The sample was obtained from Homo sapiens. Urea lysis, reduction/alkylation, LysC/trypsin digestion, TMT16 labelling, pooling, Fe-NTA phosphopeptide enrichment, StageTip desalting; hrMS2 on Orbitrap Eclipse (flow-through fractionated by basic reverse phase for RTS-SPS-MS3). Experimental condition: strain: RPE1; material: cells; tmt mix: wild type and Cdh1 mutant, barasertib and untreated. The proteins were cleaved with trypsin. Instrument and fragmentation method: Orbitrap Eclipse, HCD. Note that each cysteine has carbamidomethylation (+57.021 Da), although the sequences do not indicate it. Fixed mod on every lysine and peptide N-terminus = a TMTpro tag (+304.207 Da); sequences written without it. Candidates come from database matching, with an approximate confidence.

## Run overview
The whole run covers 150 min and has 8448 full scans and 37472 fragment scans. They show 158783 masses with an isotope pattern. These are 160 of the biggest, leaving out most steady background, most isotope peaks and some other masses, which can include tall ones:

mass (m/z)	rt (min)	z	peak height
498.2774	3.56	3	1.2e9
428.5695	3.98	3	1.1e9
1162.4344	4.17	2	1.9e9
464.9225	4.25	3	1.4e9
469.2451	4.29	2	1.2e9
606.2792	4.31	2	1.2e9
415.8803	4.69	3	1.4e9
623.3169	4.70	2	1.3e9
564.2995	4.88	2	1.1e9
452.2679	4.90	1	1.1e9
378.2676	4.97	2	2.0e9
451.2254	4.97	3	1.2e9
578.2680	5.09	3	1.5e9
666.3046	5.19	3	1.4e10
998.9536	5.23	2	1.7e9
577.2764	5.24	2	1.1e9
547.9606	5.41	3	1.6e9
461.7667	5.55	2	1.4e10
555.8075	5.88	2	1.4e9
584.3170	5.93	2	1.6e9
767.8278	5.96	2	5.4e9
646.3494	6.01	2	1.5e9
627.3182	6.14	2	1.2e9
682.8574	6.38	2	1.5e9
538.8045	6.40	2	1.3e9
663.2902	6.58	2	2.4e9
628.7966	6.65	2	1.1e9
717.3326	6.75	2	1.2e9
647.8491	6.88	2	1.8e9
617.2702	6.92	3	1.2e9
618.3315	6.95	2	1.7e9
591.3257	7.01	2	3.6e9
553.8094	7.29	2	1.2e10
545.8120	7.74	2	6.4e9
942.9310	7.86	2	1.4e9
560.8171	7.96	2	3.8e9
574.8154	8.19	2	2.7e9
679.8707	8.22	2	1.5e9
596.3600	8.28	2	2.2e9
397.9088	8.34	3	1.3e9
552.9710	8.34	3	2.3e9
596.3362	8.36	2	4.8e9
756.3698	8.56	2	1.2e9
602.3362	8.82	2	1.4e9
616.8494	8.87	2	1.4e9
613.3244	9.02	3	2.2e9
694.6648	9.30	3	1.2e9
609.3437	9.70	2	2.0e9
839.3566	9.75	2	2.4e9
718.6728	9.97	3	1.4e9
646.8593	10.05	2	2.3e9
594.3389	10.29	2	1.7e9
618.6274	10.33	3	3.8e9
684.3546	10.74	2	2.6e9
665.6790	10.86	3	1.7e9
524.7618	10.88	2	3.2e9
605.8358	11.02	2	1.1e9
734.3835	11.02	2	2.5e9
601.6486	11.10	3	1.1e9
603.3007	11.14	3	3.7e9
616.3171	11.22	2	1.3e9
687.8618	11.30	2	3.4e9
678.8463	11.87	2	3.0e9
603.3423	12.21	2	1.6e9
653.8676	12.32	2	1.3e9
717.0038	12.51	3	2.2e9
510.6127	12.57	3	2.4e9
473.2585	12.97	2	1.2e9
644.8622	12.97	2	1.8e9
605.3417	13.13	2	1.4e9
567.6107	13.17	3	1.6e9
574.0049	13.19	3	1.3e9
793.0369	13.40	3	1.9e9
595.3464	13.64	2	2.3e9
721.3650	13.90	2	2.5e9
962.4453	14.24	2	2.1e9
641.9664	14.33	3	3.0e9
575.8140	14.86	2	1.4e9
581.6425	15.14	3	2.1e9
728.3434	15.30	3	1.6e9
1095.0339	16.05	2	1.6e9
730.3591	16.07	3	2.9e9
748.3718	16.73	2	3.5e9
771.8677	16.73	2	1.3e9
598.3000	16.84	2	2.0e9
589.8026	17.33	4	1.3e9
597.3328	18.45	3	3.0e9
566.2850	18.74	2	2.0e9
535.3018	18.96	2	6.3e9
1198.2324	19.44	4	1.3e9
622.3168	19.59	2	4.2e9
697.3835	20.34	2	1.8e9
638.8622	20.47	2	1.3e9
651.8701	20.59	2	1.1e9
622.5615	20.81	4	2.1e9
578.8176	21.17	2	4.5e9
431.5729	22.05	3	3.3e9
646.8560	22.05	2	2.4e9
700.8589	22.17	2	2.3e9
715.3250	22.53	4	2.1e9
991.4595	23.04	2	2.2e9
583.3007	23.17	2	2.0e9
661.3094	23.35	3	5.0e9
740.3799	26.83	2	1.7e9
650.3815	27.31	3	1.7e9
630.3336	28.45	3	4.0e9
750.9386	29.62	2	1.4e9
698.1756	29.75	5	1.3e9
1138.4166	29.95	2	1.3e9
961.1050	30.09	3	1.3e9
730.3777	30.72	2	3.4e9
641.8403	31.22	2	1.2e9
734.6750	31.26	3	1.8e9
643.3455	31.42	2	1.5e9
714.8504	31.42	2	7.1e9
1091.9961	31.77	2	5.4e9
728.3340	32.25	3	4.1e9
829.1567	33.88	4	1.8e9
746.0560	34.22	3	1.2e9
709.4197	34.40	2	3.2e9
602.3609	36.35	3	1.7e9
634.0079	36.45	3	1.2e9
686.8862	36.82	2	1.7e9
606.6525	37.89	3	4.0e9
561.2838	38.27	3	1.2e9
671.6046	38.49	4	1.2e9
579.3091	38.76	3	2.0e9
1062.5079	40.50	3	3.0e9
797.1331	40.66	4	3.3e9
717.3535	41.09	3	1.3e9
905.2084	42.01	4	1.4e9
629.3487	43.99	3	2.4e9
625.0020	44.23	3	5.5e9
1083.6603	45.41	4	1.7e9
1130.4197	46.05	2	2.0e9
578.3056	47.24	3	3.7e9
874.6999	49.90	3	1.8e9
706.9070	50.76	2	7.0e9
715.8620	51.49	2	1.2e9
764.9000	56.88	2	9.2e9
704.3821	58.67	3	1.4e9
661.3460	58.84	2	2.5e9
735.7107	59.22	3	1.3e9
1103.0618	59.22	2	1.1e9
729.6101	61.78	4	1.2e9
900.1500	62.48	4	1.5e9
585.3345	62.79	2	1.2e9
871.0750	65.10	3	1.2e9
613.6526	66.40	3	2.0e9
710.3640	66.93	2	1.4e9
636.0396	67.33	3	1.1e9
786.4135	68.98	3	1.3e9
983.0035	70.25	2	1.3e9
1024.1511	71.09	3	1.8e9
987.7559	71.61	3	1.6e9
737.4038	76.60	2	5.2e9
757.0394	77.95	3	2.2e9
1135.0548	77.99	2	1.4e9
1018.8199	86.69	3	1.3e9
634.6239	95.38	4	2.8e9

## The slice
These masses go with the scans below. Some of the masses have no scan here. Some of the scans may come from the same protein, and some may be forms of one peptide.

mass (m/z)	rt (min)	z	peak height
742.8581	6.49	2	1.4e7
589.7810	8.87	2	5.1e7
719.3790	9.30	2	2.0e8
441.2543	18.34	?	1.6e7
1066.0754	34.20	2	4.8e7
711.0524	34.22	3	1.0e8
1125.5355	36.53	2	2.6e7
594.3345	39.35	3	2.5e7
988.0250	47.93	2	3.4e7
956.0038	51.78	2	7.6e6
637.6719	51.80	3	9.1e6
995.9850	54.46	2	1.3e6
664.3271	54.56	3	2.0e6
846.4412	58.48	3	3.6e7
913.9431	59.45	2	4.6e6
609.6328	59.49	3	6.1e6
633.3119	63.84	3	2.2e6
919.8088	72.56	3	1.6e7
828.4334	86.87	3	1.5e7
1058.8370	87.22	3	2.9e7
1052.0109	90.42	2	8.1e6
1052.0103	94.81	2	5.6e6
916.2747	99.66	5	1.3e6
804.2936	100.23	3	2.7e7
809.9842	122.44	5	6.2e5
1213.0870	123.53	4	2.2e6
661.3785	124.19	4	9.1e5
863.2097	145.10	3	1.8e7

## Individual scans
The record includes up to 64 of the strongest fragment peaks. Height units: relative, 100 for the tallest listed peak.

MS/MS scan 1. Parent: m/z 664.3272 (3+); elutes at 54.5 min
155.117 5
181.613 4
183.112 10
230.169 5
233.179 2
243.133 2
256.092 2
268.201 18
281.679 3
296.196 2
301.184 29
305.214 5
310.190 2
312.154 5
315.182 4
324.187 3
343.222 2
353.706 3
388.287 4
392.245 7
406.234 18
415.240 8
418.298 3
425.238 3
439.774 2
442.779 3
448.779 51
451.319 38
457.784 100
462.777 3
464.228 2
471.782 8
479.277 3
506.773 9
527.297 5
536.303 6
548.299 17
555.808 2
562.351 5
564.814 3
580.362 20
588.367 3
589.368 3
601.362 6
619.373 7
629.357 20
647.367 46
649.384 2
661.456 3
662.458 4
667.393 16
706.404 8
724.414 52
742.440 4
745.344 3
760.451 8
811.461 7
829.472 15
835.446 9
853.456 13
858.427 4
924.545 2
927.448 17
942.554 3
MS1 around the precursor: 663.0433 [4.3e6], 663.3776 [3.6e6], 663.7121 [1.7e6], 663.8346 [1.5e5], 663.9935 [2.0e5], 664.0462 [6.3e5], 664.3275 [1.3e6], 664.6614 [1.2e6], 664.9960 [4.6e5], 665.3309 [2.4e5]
Possible identities:
  SSS(+79.97)VLS(+79.97)LEGSEK (95%)
Ion assignments:
724.414,y4
647.367,b4-H3PO4
451.319,y1
580.362,y2
927.448,b6-H3PO4
548.299,b3-H3PO4
667.393,y3
853.456,y5
835.446,y5-H2O
760.451,b5-H3PO4
706.404,y4-H2O
392.245,b1
562.351,y2-H2O
305.214,whole tag
858.427,b5
281.679,y2-H2O++
353.706,y4-H2O++
479.277,b2
745.344,b4
649.384,y3-H2O

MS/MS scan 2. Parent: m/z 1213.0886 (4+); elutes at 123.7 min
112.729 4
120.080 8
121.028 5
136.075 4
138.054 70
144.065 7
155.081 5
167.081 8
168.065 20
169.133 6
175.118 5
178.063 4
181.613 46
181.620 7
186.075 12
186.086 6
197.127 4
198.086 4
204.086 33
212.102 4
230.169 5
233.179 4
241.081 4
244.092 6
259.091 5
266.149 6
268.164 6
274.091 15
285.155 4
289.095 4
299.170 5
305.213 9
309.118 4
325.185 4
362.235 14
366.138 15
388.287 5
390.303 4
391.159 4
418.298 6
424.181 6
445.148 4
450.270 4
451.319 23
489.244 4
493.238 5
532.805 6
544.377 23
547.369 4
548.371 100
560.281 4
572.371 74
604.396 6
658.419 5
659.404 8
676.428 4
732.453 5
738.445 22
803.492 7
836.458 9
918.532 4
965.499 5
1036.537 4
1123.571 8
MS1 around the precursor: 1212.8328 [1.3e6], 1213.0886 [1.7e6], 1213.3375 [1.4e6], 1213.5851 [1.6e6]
Possible identities:
  GPLPS(+79.97)PTAGLEESSGQGPSS(+79.97)PVALLGQVQDFQQSAECQPK at M+2 (50%)
  GPLPS(+79.97)PTAGLEES(+79.97)SGQGPSSPVALLGQVQDFQQSAECQPK at M+2 (10%)
  GPLPS(+79.97)PTAGLEESS(+79.97)GQGPSSPVALLGQVQDFQQSAECQPK at M+2 (10%)
  GPLPS(+79.97)PTAGLEESSGQGPS(+79.97)SPVALLGQVQDFQQSAECQPK at M+2 (10%)
Positional isomers that this scan does not fully resolve.
Ion assignments (best match):
548.371,y2
572.371,b3
544.377,a3
451.319,y1
738.445,b5-H3PO4
362.235,b1
836.458,y4
305.213,whole tag
120.080,F immonium
1123.571,y7
659.404,y3-NH3
244.092,internal QD
268.164,internal PVA
169.133,internal PV-CO
186.086,internal GQ
259.091,internal EE
965.499,y5
299.170,internal LGQ
658.419,y3-H2O
155.081,internal GP
391.159,internal QDF
289.095,internal CQ
285.155,internal GQV
676.428,y3
241.081,internal EE-H2O
197.127,internal PV
1036.537,y6

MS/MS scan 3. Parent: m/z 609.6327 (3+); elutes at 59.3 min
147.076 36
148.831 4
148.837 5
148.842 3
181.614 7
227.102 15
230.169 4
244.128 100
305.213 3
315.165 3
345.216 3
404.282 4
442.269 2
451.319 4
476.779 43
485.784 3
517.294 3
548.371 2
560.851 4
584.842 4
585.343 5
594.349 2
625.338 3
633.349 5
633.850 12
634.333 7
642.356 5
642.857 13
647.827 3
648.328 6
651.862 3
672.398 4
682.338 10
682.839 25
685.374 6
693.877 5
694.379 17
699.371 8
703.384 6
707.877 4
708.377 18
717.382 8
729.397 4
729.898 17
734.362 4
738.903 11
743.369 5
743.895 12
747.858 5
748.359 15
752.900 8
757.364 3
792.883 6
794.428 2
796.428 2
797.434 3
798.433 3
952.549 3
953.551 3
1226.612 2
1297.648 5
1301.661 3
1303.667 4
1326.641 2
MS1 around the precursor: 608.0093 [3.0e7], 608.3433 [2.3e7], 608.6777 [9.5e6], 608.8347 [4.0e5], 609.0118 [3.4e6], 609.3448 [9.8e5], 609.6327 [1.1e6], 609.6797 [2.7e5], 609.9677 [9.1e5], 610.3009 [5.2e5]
Possible identities:
  VERPPS(+79.97)PFSMAPQ (98%)
Ion assignments:
244.128,y2
476.779,b6-H3PO4++
147.076,y1
227.102,y2-NH3
682.338,b9-H2O++
642.356,b9-H3PO4++
747.858,b10-H2O++
707.877,b10-H3PO4++
672.398,b3-NH3
404.282,b1
647.827,b8++
953.551,b6-H3PO4 M+1
305.213,whole tag
952.549,b6-H3PO4
315.165,y3
345.216,b3++
442.269,b5++

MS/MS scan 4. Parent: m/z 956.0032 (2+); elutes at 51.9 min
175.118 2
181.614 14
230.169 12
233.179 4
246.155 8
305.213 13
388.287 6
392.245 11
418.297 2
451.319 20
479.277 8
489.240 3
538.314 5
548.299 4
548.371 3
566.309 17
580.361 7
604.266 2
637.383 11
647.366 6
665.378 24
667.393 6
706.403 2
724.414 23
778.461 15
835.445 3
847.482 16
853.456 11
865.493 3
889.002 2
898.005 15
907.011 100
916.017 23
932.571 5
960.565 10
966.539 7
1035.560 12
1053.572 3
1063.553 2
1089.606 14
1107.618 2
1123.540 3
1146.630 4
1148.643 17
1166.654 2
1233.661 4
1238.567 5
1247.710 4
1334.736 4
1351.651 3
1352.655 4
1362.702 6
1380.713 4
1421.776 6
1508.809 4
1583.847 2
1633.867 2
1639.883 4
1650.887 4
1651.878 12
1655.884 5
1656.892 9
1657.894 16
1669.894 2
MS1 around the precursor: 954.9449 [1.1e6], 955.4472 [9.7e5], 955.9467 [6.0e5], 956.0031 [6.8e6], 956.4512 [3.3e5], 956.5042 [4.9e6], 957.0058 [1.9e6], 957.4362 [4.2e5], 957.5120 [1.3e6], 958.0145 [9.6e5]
Compared with scan 1, this peptide measures about 79.97 Da lighter. Recurring here: scan 1's b1, b2, y1, y2, y3, y4 and y5. Shifted by that mass: scan 1's b4 to 665.378, b5 to 778.461.
Possible identities:
  SSSVLS(+79.97)LEGSEK (99%)
Ion assignments:
907.011,precursor-H3PO4++
665.378,b4
724.414,y4
451.319,y1
1148.643,y8-H3PO4
566.309,b3
847.482,b6-H3PO4
778.461,b5
1089.606,b8-H3PO4
305.213,whole tag
1035.560,y7-H3PO4
392.245,b1
853.456,y5
637.383,a4
960.565,b7-H3PO4
479.277,b2
580.361,y2
966.539,y6
667.393,y3
1362.702,b11-H3PO4
1421.776,y11-H3PO4
647.366,b4-H2O
538.314,a3
1247.710,y9-H3PO4
1146.630,b9-H3PO4
548.299,b3-H2O
1334.736,y10-H3PO4
1233.661,b10-H3PO4
835.445,y5-H2O
706.403,y4-H2O

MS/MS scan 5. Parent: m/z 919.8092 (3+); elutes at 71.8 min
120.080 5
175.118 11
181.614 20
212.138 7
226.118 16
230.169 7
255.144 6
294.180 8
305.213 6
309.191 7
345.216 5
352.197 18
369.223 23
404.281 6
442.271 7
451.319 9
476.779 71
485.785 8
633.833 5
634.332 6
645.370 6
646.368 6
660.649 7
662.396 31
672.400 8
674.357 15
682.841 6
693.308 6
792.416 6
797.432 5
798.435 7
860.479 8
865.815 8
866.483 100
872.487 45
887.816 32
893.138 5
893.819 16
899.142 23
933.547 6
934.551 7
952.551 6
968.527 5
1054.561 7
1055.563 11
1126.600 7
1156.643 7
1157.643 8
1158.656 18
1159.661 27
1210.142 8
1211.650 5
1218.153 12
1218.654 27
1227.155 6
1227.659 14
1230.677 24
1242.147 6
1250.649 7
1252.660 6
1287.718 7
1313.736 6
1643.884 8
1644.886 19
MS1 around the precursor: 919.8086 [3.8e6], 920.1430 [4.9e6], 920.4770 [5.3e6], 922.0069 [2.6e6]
Against scan 3, this peptide measures about 930.53 Da heavier. Recurring here: scan 3's b1, b3++ and b5++.
Possible identities:
  VERPPS(+79.97)PFSM(+15.99)APQASLPPVPPR (85%)
Ion assignments:
476.779,b6-H3PO4++
662.396,y6
369.223,y3
352.197,y3-NH3
1158.656,y11
175.118,y1
1643.884,y16-CH4SO
294.180,internal PPV
672.400,b3-NH3
442.271,b5++
404.281,b1
645.370,y6-NH3
255.144,y2-NH3
305.213,whole tag
952.551,b6-H3PO4
933.547,y9
120.080,F immonium
345.216,b3++

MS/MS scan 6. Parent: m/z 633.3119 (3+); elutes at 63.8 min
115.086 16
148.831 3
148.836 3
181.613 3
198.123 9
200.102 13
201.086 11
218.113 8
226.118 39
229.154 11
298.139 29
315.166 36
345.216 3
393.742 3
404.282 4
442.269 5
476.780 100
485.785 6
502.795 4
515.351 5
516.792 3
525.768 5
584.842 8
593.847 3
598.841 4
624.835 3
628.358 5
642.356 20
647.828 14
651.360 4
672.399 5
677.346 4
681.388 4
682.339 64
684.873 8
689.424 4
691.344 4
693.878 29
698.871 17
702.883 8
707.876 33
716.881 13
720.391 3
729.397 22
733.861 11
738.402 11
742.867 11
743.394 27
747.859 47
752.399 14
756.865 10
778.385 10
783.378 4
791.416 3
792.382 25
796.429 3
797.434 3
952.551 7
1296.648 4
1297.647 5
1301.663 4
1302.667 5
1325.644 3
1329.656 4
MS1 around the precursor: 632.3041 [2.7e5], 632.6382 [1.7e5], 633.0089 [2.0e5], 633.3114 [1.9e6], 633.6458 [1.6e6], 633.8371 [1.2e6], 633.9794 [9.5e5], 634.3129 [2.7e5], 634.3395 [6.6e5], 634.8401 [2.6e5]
Compared with scan 3, the neutral mass is about 71.04 Da heavier. The peaks in common include scan 3's b1, b3++, b5++ and b8++. Moved by the same mass: that scan's y1 to 218.113 (y2 here), y2 to 315.166 (y3 here).
Possible identities:
  VERPPS(+79.97)PFSMAPQA (99%)
Ion assignments:
476.780,b6-H3PO4++
682.339,b9-H2O++
747.859,b10-H2O++
226.118,internal PQ
315.166,y3
707.876,b10-H3PO4++
298.139,y3-NH3
743.394,b11-H3PO4++
792.382,b11++
642.356,b9-H3PO4++
647.828,b8++
200.102,y2-H2O
201.086,y2-NH3
756.865,b10++
198.123,internal PQ-CO
218.113,y2
952.551,b6-H3PO4
672.399,b3-NH3
442.269,b5++
525.768,b6++
689.424,b3
691.344,b9++
783.378,b11-H2O++
598.841,b8-H3PO4++
404.282,b1
345.216,b3++
393.742,b4++

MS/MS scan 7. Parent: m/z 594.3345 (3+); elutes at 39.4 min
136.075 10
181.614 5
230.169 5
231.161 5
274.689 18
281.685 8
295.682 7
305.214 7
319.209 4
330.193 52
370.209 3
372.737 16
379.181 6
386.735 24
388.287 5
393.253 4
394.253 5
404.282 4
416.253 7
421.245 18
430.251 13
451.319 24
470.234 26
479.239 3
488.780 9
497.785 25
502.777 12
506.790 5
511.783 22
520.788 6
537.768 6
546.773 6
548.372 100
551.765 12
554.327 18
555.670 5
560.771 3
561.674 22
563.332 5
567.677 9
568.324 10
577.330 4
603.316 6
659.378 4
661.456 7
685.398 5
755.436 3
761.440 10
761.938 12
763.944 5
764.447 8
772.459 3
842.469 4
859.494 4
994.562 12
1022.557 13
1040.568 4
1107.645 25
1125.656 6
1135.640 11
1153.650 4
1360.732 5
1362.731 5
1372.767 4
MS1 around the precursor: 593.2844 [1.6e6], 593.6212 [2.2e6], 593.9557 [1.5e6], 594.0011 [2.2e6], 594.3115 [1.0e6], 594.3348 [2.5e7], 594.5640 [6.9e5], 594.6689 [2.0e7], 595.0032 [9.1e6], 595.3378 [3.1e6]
Possible identities:
  RES(+79.97)LSYIPK (99%)
Ion assignments:
548.372,y2
330.193,b3-H3PO4++
470.234,b5-H2O++
451.319,y1
386.735,b4-H3PO4++
511.783,b6-H3PO4++
561.674,precursor-H3PO4+++
274.689,y2++
430.251,b5-H3PO4++
1022.557,b6-H3PO4
551.765,b6-H2O++
1135.640,b7-H3PO4
568.324,b7-H3PO4++
136.075,Y immonium
305.214,whole tag
295.682,b2++
661.456,y3
379.181,b3++
231.161,b1++
659.378,b3-H3PO4
859.494,b5-H3PO4
479.239,b5++
772.459,b4-H3PO4
560.771,b6++

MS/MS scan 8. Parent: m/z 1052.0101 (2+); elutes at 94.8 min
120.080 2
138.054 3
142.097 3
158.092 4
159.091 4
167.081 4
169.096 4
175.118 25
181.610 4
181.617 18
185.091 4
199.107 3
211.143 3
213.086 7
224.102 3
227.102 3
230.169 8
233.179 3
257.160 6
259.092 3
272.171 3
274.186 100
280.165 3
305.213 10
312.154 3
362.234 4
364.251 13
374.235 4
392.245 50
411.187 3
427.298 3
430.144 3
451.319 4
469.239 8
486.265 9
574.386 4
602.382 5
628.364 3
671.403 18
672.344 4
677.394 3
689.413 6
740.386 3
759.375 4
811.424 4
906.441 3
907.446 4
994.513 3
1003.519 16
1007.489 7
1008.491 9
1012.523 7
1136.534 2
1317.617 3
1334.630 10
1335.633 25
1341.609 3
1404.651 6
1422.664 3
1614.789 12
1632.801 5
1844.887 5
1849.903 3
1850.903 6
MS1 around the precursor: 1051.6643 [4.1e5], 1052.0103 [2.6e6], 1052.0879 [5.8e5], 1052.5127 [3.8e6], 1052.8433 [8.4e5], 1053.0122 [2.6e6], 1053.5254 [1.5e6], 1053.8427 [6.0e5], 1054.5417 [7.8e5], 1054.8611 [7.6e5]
Possible identities:
  SPLS(+79.97)PTETFSWPDVR (95%)
Ion assignments:
274.186,y2
392.245,b1
175.118,y1
671.403,b4-H3PO4
364.251,a1
305.213,whole tag
1334.630,y11
486.265,y4
469.239,y4-NH3
213.086,internal PD
1007.489,y8
257.160,y2-NH3
602.382,b3
574.386,a3
185.091,internal PD-CO
158.092,y1-NH3
672.344,y5
759.375,y6
159.091,W immonium
312.154,internal PDV
199.107,internal PT
906.441,y7
211.143,internal PL
1317.617,y11-NH3
1136.534,y9
120.080,F immonium

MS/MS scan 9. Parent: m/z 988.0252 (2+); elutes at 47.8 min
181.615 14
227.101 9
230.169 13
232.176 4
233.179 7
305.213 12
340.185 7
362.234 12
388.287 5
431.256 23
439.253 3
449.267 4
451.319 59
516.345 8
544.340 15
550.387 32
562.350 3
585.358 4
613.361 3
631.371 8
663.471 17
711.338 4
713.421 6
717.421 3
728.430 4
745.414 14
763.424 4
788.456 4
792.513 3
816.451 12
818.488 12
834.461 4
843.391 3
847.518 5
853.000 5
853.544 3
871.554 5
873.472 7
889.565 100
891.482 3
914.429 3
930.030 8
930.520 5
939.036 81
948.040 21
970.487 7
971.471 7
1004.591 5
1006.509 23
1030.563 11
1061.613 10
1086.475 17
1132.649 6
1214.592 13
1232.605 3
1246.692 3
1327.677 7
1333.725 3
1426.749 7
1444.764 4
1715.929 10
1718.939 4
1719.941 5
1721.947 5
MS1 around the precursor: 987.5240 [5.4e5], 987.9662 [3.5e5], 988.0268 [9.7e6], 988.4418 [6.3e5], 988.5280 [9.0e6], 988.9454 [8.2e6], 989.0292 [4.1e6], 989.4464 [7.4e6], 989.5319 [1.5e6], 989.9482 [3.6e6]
Possible identities:
  GS(+79.97)LSNAGDPEIVK (70%)
  GSLS(+79.97)NAGDPEIVK (30%)
Positional isomers that this scan does not fully resolve.
Ion assignments (best match):
889.565,y5
939.036,precursor-H3PO4++
451.319,y1
550.387,y2
431.256,b2-H3PO4
663.471,y3
1086.475,b8
544.340,b3-H3PO4
745.414,b5-H3PO4
1214.592,b10-H3PO4
305.213,whole tag
362.234,b1
816.451,b6-H3PO4
1061.613,y7
227.101,internal PE
631.371,b4-H3PO4
1327.677,b11-H3PO4
1426.749,b12-H3PO4
873.472,b7-H3PO4
340.185,internal PEI
1132.649,y8
1004.591,y6
871.554,y5-H2O
711.338,b4-H2O
843.391,b5
792.513,y4
1333.725,y10
1246.692,y9
439.253,internal PEIV
914.429,b6

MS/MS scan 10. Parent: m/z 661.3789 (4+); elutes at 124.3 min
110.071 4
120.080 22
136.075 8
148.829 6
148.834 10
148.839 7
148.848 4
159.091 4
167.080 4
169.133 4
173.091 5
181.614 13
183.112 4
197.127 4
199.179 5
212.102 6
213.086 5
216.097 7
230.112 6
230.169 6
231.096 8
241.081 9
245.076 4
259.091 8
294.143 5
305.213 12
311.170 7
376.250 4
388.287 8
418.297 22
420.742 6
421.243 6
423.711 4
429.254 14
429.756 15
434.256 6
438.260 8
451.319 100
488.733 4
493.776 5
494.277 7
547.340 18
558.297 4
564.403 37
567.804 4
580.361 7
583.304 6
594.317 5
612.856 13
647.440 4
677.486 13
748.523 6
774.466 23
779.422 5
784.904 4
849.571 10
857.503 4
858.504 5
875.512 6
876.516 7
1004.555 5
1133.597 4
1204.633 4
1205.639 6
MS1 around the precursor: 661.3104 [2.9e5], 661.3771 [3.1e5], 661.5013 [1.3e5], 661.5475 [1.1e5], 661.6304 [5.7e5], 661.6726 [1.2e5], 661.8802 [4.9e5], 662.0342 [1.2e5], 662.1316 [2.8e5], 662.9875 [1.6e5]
Possible identities:
  IENLTEEAFNTQVTALIK (99%)
Ion assignments:
451.319,y1
564.403,y2
774.466,b4
418.297,b1
120.080,F immonium
547.340,b2
677.486,y3
305.213,whole tag
849.571,y5
241.081,internal EE-H2O
259.091,internal EE
231.096,internal TE
216.097,internal NT
748.523,y4
1205.639,b8 M+1
212.102,internal TQ-H2O
230.112,internal TQ
875.512,b5
1004.555,b6
213.086,internal TE-H2O
173.091,internal TA
1133.597,b7
1204.633,b8
857.503,b5-H2O

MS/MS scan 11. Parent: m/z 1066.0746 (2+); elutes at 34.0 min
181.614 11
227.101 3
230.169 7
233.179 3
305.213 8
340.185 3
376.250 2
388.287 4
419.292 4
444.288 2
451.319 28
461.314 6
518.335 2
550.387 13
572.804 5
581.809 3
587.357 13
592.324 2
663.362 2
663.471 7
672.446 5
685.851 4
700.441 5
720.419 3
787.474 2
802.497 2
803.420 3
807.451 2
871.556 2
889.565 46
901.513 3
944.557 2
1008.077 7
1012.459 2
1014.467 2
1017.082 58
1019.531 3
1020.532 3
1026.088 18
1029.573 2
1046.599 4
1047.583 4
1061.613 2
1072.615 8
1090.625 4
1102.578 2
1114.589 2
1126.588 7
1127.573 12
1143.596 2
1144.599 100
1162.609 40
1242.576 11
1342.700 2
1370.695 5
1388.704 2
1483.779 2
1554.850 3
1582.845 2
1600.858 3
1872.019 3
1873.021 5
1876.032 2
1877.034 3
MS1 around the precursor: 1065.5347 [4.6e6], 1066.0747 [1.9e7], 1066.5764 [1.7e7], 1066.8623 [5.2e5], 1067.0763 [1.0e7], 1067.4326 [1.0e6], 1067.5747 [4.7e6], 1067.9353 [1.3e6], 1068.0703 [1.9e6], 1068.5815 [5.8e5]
Possible identities:
  RGS(+79.97)LSNAGDPEIVK (85%)
  RGSLS(+79.97)NAGDPEIVK (10%)
Positional isomers that this scan does not fully resolve.
Ion assignments (best match):
1144.599,b9-H3PO4
1017.082,precursor-H3PO4++
889.565,y5
451.319,y1
550.387,y2
587.357,b3-H3PO4
1242.576,b9
305.213,whole tag
663.471,y3
461.314,b1
1370.695,b11-H3PO4
700.441,b4-H3PO4
572.804,b9-H3PO4++
685.851,b11-H3PO4++
901.513,b6-H3PO4
340.185,internal PEI
227.101,internal PE
1582.845,b13-H3PO4
871.556,y5-H2O
1483.779,b12-H3PO4
1029.573,b8-H3PO4
518.335,b2
787.474,b5-H3PO4
1061.613,y7

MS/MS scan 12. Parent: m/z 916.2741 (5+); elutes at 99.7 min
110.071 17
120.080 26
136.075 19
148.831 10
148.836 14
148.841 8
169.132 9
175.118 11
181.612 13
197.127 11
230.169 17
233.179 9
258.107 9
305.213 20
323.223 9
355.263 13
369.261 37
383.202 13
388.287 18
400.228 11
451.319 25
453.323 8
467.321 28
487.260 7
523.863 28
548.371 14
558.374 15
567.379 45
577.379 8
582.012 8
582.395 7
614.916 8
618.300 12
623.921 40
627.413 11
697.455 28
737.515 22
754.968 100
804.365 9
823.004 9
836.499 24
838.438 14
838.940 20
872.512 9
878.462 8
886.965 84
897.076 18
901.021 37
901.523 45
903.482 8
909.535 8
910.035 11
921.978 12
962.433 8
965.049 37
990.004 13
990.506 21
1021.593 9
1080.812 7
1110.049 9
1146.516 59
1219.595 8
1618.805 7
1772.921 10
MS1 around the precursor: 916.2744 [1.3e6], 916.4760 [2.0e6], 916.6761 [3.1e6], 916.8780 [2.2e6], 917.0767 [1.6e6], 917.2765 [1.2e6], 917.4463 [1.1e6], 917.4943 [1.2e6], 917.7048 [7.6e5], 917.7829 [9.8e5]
Possible identities:
  KPVLSLFDYEQLMAQEHS(+79.97)PPKPSSAGEMSPQR (99%)
Ion assignments:
754.968,b8++
886.965,y14++
1146.516,y11
567.379,b5++
901.523,b10++ M+1
623.921,b6++
965.049,b11++
369.261,b1++
901.021,b10++
523.863,b4++
697.455,b7++
467.321,b3++
120.080,F immonium
836.499,b9++
737.515,b1
990.506,y16-H3PO4++ M+1
305.213,whole tag
838.940,y13++ M+1
136.075,Y immonium
110.071,H immonium
558.374,b5-H2O++
838.438,y13++
383.202,y3-NH3
990.004,y16-H3PO4++
618.300,y5
175.118,y1
400.228,y3
197.127,internal PV
627.413,internal PPK
1772.921,y14
804.365,y7
169.132,internal PV-CO
1021.593,b12++
258.107,internal EQ
872.512,internal PKPSSA
962.433,y9
614.916,b6-H2O++
1219.595,y20-H3PO4++
487.260,y4

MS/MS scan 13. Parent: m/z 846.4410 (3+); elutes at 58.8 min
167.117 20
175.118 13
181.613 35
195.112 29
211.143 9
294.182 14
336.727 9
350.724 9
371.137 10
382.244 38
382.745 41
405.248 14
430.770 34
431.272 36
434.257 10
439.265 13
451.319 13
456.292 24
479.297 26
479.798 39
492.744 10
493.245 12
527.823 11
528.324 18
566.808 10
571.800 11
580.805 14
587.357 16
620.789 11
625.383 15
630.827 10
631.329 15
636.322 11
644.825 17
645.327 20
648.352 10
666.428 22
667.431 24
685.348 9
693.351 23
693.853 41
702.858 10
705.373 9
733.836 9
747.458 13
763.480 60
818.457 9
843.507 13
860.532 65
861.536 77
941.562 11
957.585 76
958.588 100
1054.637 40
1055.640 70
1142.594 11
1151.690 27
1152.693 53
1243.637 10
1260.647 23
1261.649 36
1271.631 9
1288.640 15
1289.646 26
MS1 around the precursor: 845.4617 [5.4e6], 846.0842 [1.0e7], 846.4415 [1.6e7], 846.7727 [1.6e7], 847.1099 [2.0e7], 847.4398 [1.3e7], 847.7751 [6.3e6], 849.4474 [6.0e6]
Possible identities:
  RGS(+79.97)LGEEGSEPPPPPPLPLAR (98%)
Ion assignments:
957.585,y9
860.532,y8
763.480,y7
1054.637,y10
382.244,y7++
431.272,y8++ M+1
430.770,y8++
1151.690,y11
479.297,y9++
456.292,y4
693.351,b11-H3PO4++
666.428,y6
645.327,b10-H3PO4++ M+1
644.825,b10-H3PO4++
587.357,b3-H3PO4
1288.640,b10-H3PO4
405.248,internal PPPL
294.182,b3-H3PO4++
175.118,y1
843.507,y8-NH3
439.265,y4-NH3
493.245,b6++ M+1
527.823,y10++
492.744,b6++
350.724,b4-H3PO4++

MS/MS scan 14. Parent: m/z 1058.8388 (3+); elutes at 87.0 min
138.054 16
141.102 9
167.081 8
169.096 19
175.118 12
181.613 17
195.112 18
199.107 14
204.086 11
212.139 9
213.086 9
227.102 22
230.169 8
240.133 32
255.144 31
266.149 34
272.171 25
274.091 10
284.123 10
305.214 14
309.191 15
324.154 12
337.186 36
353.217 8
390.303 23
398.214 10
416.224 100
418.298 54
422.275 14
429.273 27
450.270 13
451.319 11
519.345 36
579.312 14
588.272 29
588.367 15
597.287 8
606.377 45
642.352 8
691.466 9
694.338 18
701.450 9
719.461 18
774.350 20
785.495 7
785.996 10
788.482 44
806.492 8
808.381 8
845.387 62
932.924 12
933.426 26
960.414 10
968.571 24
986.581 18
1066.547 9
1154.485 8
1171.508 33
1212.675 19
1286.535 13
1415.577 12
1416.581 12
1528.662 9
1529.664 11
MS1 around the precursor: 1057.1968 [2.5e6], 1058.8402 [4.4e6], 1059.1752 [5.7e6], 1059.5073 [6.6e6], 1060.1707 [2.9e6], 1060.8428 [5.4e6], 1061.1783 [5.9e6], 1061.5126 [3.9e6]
Possible identities:
  ITSISPT(+79.97)PEPPAALEDNPDAWGDGSPR (50%)
  ITSIS(+79.97)PTPEPPAALEDNPDAWGDGSPR (45%)
Positional isomers that this scan does not fully resolve.
Ion assignments (best match):
416.224,y4
845.387,y8
418.298,b1
606.377,b3
788.482,b5-H2O
337.186,internal PPAA
519.345,b2
266.149,internal PPA
1171.508,y11
240.133,internal PAA
255.144,y2-NH3
588.272,y6
933.426,y18++ M+1
272.171,y2
390.303,a1
227.102,internal PE
774.350,y7
169.096,internal PA
1212.675,b9-H3PO4
986.581,b7-H3PO4
195.112,internal PP
719.461,b4
588.367,b3-H2O
199.107,internal PE-CO
579.312,internal PPAALE
305.214,whole tag
450.270,internal PPAAL
1286.535,y12
324.154,internal PEP
1416.581,y13 M+1
932.924,y18++
1415.577,y13
175.118,y1
1529.664,y14 M+1
398.214,y4-H2O
960.414,y9
284.123,internal PDA
691.466,a4
141.102,internal PA-CO
1528.662,y14
1066.547,b7-H2O
213.086,internal PD
701.450,b4-H2O
353.217,internal PAAL
597.287,internal PAALED
806.492,b5
1154.485,y11-NH3

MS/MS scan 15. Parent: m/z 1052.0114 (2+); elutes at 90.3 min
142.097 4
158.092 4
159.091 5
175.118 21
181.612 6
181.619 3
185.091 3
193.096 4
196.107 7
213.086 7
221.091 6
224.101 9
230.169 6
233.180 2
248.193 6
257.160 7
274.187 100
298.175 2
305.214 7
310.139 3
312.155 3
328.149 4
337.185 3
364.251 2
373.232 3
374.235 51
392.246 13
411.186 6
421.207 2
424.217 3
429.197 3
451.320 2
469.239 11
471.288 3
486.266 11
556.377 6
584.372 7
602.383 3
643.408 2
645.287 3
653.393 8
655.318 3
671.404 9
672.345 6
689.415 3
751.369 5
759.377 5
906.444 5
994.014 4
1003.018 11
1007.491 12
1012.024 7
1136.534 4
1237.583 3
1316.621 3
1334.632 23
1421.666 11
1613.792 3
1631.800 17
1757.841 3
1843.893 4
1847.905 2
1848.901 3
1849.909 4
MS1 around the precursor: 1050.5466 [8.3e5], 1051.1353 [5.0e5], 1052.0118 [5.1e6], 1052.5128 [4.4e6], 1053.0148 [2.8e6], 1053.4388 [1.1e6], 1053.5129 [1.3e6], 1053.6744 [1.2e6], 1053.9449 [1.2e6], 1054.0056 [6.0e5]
The same precursor as scan 8, but 4 min earlier. A modification may sit on another residue here, which would move the fragments between the two sites. Recurring here: scan 8's y2, y4, y5, y6, y7, y8, y9 and y11.
Possible identities:
  S(+79.97)PLSPTETFSWPDVR (99%)
Ion assignments:
274.187,y2
1334.632,y11
175.118,y1
1631.800,y14
1007.491,y8
1421.666,y12
469.239,y4-NH3
1003.018,precursor-H3PO4++
486.266,y4
671.404,b4-H3PO4
257.160,y2-NH3
305.214,whole tag
584.372,b3-H3PO4
213.086,internal PD
672.345,y5
906.444,y7
159.091,W immonium
751.369,b4-H2O
759.377,y6
158.092,y1-NH3
328.149,internal PTE
1136.534,y9
312.155,internal PDV
429.197,internal PTET
310.139,internal PTE-H2O
1237.583,y10
185.091,internal SP
471.288,b2-H3PO4
655.318,y5-NH3
1316.621,y11-H2O
1613.792,y14-H2O
298.175,internal PLS

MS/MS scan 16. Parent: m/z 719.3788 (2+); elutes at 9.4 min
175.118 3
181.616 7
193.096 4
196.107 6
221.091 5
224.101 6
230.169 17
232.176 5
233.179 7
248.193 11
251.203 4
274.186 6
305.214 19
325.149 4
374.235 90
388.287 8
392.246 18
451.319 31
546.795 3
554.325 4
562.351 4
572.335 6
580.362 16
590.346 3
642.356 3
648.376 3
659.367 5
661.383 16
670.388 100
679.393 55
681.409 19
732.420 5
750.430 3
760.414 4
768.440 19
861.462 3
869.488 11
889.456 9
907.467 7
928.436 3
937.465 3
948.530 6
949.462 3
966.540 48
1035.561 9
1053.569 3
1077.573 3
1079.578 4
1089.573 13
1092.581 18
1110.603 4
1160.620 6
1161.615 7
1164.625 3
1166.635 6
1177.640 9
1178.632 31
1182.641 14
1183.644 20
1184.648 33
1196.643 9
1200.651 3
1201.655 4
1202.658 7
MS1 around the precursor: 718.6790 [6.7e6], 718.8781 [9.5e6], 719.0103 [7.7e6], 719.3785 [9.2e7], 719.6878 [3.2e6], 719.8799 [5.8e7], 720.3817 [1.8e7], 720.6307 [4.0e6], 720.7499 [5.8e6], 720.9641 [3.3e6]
Possible identities:
  S(+79.97)PTSTEK (98%)
Ion assignments:
670.388,precursor-H3PO4++
966.540,y6
451.319,y1
681.409,y3
768.440,y4
305.214,whole tag
580.362,y2
869.488,y5
889.456,b6-H3PO4
948.530,y6-H2O
572.335,b3-H3PO4
659.367,b4-H3PO4
562.351,y2-H2O
760.414,b5-H3PO4
750.430,y4-H2O

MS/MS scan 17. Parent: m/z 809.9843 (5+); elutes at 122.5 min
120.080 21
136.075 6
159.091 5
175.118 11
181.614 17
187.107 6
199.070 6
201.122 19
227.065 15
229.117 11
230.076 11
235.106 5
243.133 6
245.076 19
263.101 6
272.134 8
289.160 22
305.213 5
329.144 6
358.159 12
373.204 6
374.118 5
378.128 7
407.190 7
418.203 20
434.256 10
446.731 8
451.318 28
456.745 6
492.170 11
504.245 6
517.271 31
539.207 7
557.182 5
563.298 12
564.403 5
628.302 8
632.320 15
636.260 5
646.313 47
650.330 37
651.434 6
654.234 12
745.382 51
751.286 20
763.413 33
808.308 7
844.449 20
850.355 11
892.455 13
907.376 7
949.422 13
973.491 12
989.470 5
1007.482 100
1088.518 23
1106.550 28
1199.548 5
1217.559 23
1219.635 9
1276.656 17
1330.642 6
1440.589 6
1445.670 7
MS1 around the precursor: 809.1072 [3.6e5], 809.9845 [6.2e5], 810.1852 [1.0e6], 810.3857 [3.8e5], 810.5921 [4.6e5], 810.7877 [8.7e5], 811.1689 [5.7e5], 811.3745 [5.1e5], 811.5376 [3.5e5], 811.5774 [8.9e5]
Possible identities:
  EESLEDVLGPPPDNDDVVNDFDIEDEVVEVENR (99%)
Ion assignments:
1007.482,b6
745.382,y6
646.313,y5
650.330,b3
763.413,b4
517.271,y4
1106.550,b7
1217.559,y10
1088.518,y9
289.160,y2
120.080,F immonium
844.449,y7
418.203,y3
201.122,internal SL
245.076,internal ED
1276.656,b9
632.320,b3-H2O
227.065,internal ED-H2O
892.455,b5
358.159,internal LED
973.491,y8
563.298,b2
654.234,internal PPDNDD
492.170,internal NDFD
230.076,internal DN
229.117,internal DI
175.118,y1
434.256,b1
1219.635,b8
272.134,y2-NH3
628.302,y5-H2O
1445.670,y12
539.207,internal PPDND
407.190,internal PPPD
378.128,internal DFD
329.144,internal VND
1330.642,y11
263.101,internal DF
243.133,internal LE
235.106,internal DF-CO
636.260,internal PPPDND
557.182,internal PDNDD
305.213,whole tag
989.470,b6-H2O
1199.548,y10-H2O
374.118,internal EDE

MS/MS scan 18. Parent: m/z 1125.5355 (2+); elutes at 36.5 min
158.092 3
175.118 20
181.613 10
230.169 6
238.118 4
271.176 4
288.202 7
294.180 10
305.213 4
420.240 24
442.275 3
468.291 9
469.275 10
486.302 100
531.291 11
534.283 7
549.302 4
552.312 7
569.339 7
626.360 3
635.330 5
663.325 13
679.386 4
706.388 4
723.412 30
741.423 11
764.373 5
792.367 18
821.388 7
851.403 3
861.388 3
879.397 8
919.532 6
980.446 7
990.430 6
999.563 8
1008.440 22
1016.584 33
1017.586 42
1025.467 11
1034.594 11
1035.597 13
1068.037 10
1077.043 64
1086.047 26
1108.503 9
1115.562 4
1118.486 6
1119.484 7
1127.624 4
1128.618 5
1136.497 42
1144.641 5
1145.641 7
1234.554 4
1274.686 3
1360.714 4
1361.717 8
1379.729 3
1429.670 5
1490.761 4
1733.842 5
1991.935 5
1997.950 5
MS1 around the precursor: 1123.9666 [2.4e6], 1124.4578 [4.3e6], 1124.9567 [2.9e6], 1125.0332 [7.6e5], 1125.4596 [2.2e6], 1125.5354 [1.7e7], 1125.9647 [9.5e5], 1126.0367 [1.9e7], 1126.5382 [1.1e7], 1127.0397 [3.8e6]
Possible identities:
  DNEESEQPPVPGT(+79.97)PTLR (99%)
Ion assignments:
486.302,y4
1136.497,b7
1017.586,y10-H3PO4 M+1
1016.584,y10-H3PO4
723.412,y7-H3PO4
420.240,b1
1008.440,b6
175.118,y1
792.367,b4
663.325,b3
294.180,internal PPV
469.275,y4-NH3
468.291,y4-H2O
1108.503,a7
879.397,b5
288.202,y2
980.446,a6
1119.484,b7-H2O M+1
569.339,y5-H3PO4
534.283,b2
821.388,y7
919.532,y9-H3PO4
990.430,b6-H2O
1118.486,b7-H2O
635.330,a3
1429.670,b10
1144.641,y11-H3PO4
764.373,a4
271.176,y2-NH3
1360.714,y13-H3PO4
305.213,whole tag
158.092,y1-NH3
626.360,y6-H3PO4
861.388,b5-H2O
851.403,a5

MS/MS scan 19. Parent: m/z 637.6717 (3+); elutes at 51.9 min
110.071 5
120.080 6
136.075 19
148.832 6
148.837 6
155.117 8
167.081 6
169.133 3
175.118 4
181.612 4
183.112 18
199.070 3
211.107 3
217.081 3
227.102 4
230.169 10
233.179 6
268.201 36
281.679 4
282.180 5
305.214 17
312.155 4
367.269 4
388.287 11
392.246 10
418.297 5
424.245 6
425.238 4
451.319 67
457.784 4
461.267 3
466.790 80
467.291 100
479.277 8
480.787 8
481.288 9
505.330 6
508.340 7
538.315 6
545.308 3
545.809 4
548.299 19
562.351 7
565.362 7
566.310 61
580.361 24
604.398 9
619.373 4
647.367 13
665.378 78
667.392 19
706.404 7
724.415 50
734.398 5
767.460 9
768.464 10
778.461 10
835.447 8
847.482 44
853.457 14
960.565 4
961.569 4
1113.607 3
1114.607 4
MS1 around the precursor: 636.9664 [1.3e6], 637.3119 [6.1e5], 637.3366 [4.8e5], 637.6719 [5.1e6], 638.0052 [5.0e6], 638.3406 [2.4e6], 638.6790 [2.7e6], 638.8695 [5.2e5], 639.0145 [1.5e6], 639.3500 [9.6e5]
The same neutral mass as scan 4, at another charge and at about the same time. Recurring here: scan 4's b3, b4, b5, y1, y2, y3, y4 and y5.
Possible identities:
  SSSVLS(+79.97)LEGSEK (99%)
Ion assignments:
665.378,b4
451.319,y1
566.310,b3
724.415,y4
847.482,b6-H3PO4
580.361,y2
667.392,y3
548.299,b3-H2O
305.214,whole tag
853.457,y5
647.367,b4-H2O
778.461,b5
392.246,b1
835.447,y5-H2O
479.277,b2
706.404,y4-H2O
562.351,y2-H2O
538.315,a3
961.569,b7-H3PO4 M+1
281.679,y2-H2O++
960.565,b7-H3PO4
199.070,internal SE-H2O
217.081,internal SE
461.267,b2-H2O

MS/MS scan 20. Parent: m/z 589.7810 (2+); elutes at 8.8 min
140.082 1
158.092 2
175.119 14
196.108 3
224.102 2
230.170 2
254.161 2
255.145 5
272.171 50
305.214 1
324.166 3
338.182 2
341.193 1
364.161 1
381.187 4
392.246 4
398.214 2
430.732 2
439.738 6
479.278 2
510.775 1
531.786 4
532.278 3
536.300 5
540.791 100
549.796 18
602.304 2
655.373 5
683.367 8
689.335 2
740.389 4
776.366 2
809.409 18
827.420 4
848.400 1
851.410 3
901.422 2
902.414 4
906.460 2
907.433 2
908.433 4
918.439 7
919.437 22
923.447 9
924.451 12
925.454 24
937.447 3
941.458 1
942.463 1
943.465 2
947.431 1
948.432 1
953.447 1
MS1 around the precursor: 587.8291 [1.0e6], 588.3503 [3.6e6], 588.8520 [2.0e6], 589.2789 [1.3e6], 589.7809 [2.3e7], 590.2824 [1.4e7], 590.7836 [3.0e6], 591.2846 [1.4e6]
Possible identities:
  SSGFGS(+79.97)PR (99%)
Ion assignments:
540.791,precursor-H3PO4++
272.171,y2
809.409,b6-H3PO4
175.119,y1
683.367,b4
536.300,b3
255.145,y2-NH3
655.373,a4
740.389,b5
392.246,b1
689.335,y7-H3PO4
254.161,y2-H2O
479.278,b2
398.214,y4-H3PO4
906.460,b7-H3PO4
158.092,y1-NH3
602.304,y6-H3PO4
341.193,y3-H3PO4
305.214,whole tag

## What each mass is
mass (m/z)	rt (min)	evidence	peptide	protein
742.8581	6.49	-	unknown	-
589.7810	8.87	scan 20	SSGFGS(+79.97)PR	PLEKHG3
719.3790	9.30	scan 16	S(+79.97)PTSTEK	PLEKHG3
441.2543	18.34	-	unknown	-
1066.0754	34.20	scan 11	RGS(+79.97)LSNAGDPEIVK (site uncertain)	NRDC
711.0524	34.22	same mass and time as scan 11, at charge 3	RGS(+79.97)LSNAGDPEIVK (site uncertain)	NRDC
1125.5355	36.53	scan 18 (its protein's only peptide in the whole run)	DNEESEQPPVPGT(+79.97)PTLR	ABCC4 (rests on one peptide)
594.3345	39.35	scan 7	RES(+79.97)LSYIPK	PLEKHG3
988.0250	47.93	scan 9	GS(+79.97)LSNAGDPEIVK (site uncertain)	NRDC
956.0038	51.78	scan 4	SSSVLS(+79.97)LEGSEK	PLEKHG3
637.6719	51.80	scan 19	SSSVLS(+79.97)LEGSEK	PLEKHG3
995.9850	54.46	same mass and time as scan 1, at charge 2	SSS(+79.97)VLS(+79.97)LEGSEK	PLEKHG3
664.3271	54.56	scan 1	SSS(+79.97)VLS(+79.97)LEGSEK	PLEKHG3
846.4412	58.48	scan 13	RGS(+79.97)LGEEGSEPPPPPPLPLAR	NFATC4
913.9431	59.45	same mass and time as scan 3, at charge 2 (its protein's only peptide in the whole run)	VERPPS(+79.97)PFSMAPQ	CBL (rests on one peptide)
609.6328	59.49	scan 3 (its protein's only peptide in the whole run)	VERPPS(+79.97)PFSMAPQ	CBL (rests on one peptide)
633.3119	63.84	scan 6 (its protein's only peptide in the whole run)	VERPPS(+79.97)PFSMAPQA	CBL (rests on one peptide)
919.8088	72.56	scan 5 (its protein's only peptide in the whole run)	VERPPS(+79.97)PFSM(+15.99)APQASLPPVPPR	CBL (rests on one peptide)
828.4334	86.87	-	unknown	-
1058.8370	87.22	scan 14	ITSISPT(+79.97)PEPPAALEDNPDAWGDGSPR (site uncertain)	NFATC4
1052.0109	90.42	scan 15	S(+79.97)PLSPTETFSWPDVR	PLEKHG3
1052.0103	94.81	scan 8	SPLS(+79.97)PTETFSWPDVR	PLEKHG3
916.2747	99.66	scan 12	KPVLSLFDYEQLMAQEHS(+79.97)PPKPSSAGEMSPQR	PLEKHG3
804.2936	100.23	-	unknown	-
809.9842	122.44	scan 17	EESLEDVLGPPPDNDDVVNDFDIEDEVVEVENR	UBLCP1
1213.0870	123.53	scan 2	GPLPS(+79.97)PTAGLEESSGQGPSS(+79.97)PVALLGQVQDFQQSAECQPK at M+2 (site uncertain)	PLEKHG3
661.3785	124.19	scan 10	IENLTEEAFNTQVTALIK	NRDC
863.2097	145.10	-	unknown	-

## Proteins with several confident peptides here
- Scans 1, 2, 4, 7, 8, 12, 15, 16, 19 and 20: 7 peptides of Pleckstrin homology domain-containing family G member 3 (PLEKHG3, A1L390). These scans cover residues 488-494, 626-633, 638-649, 739-747, 983-1014, 1037-1051 and 1150-1189 of its 1219 residues.
- Scans 3, 5 and 6: 3 peptides of E3 ubiquitin-protein ligase CBL (CBL, P22681). These scans cover residues 478-499 of its 906 residues.
- Scans 9, 10 and 11: 3 peptides of Nardilysin (NRDC, O43847). These scans cover residues 92-105 and 1006-1023 of its 1151 residues.
- Scans 13 and 14: 2 peptides of Nuclear factor of activated T-cells, cytoplasmic 4 (NFATC4, Q14934). These scans cover residues 118-144 and 287-307 of its 902 residues.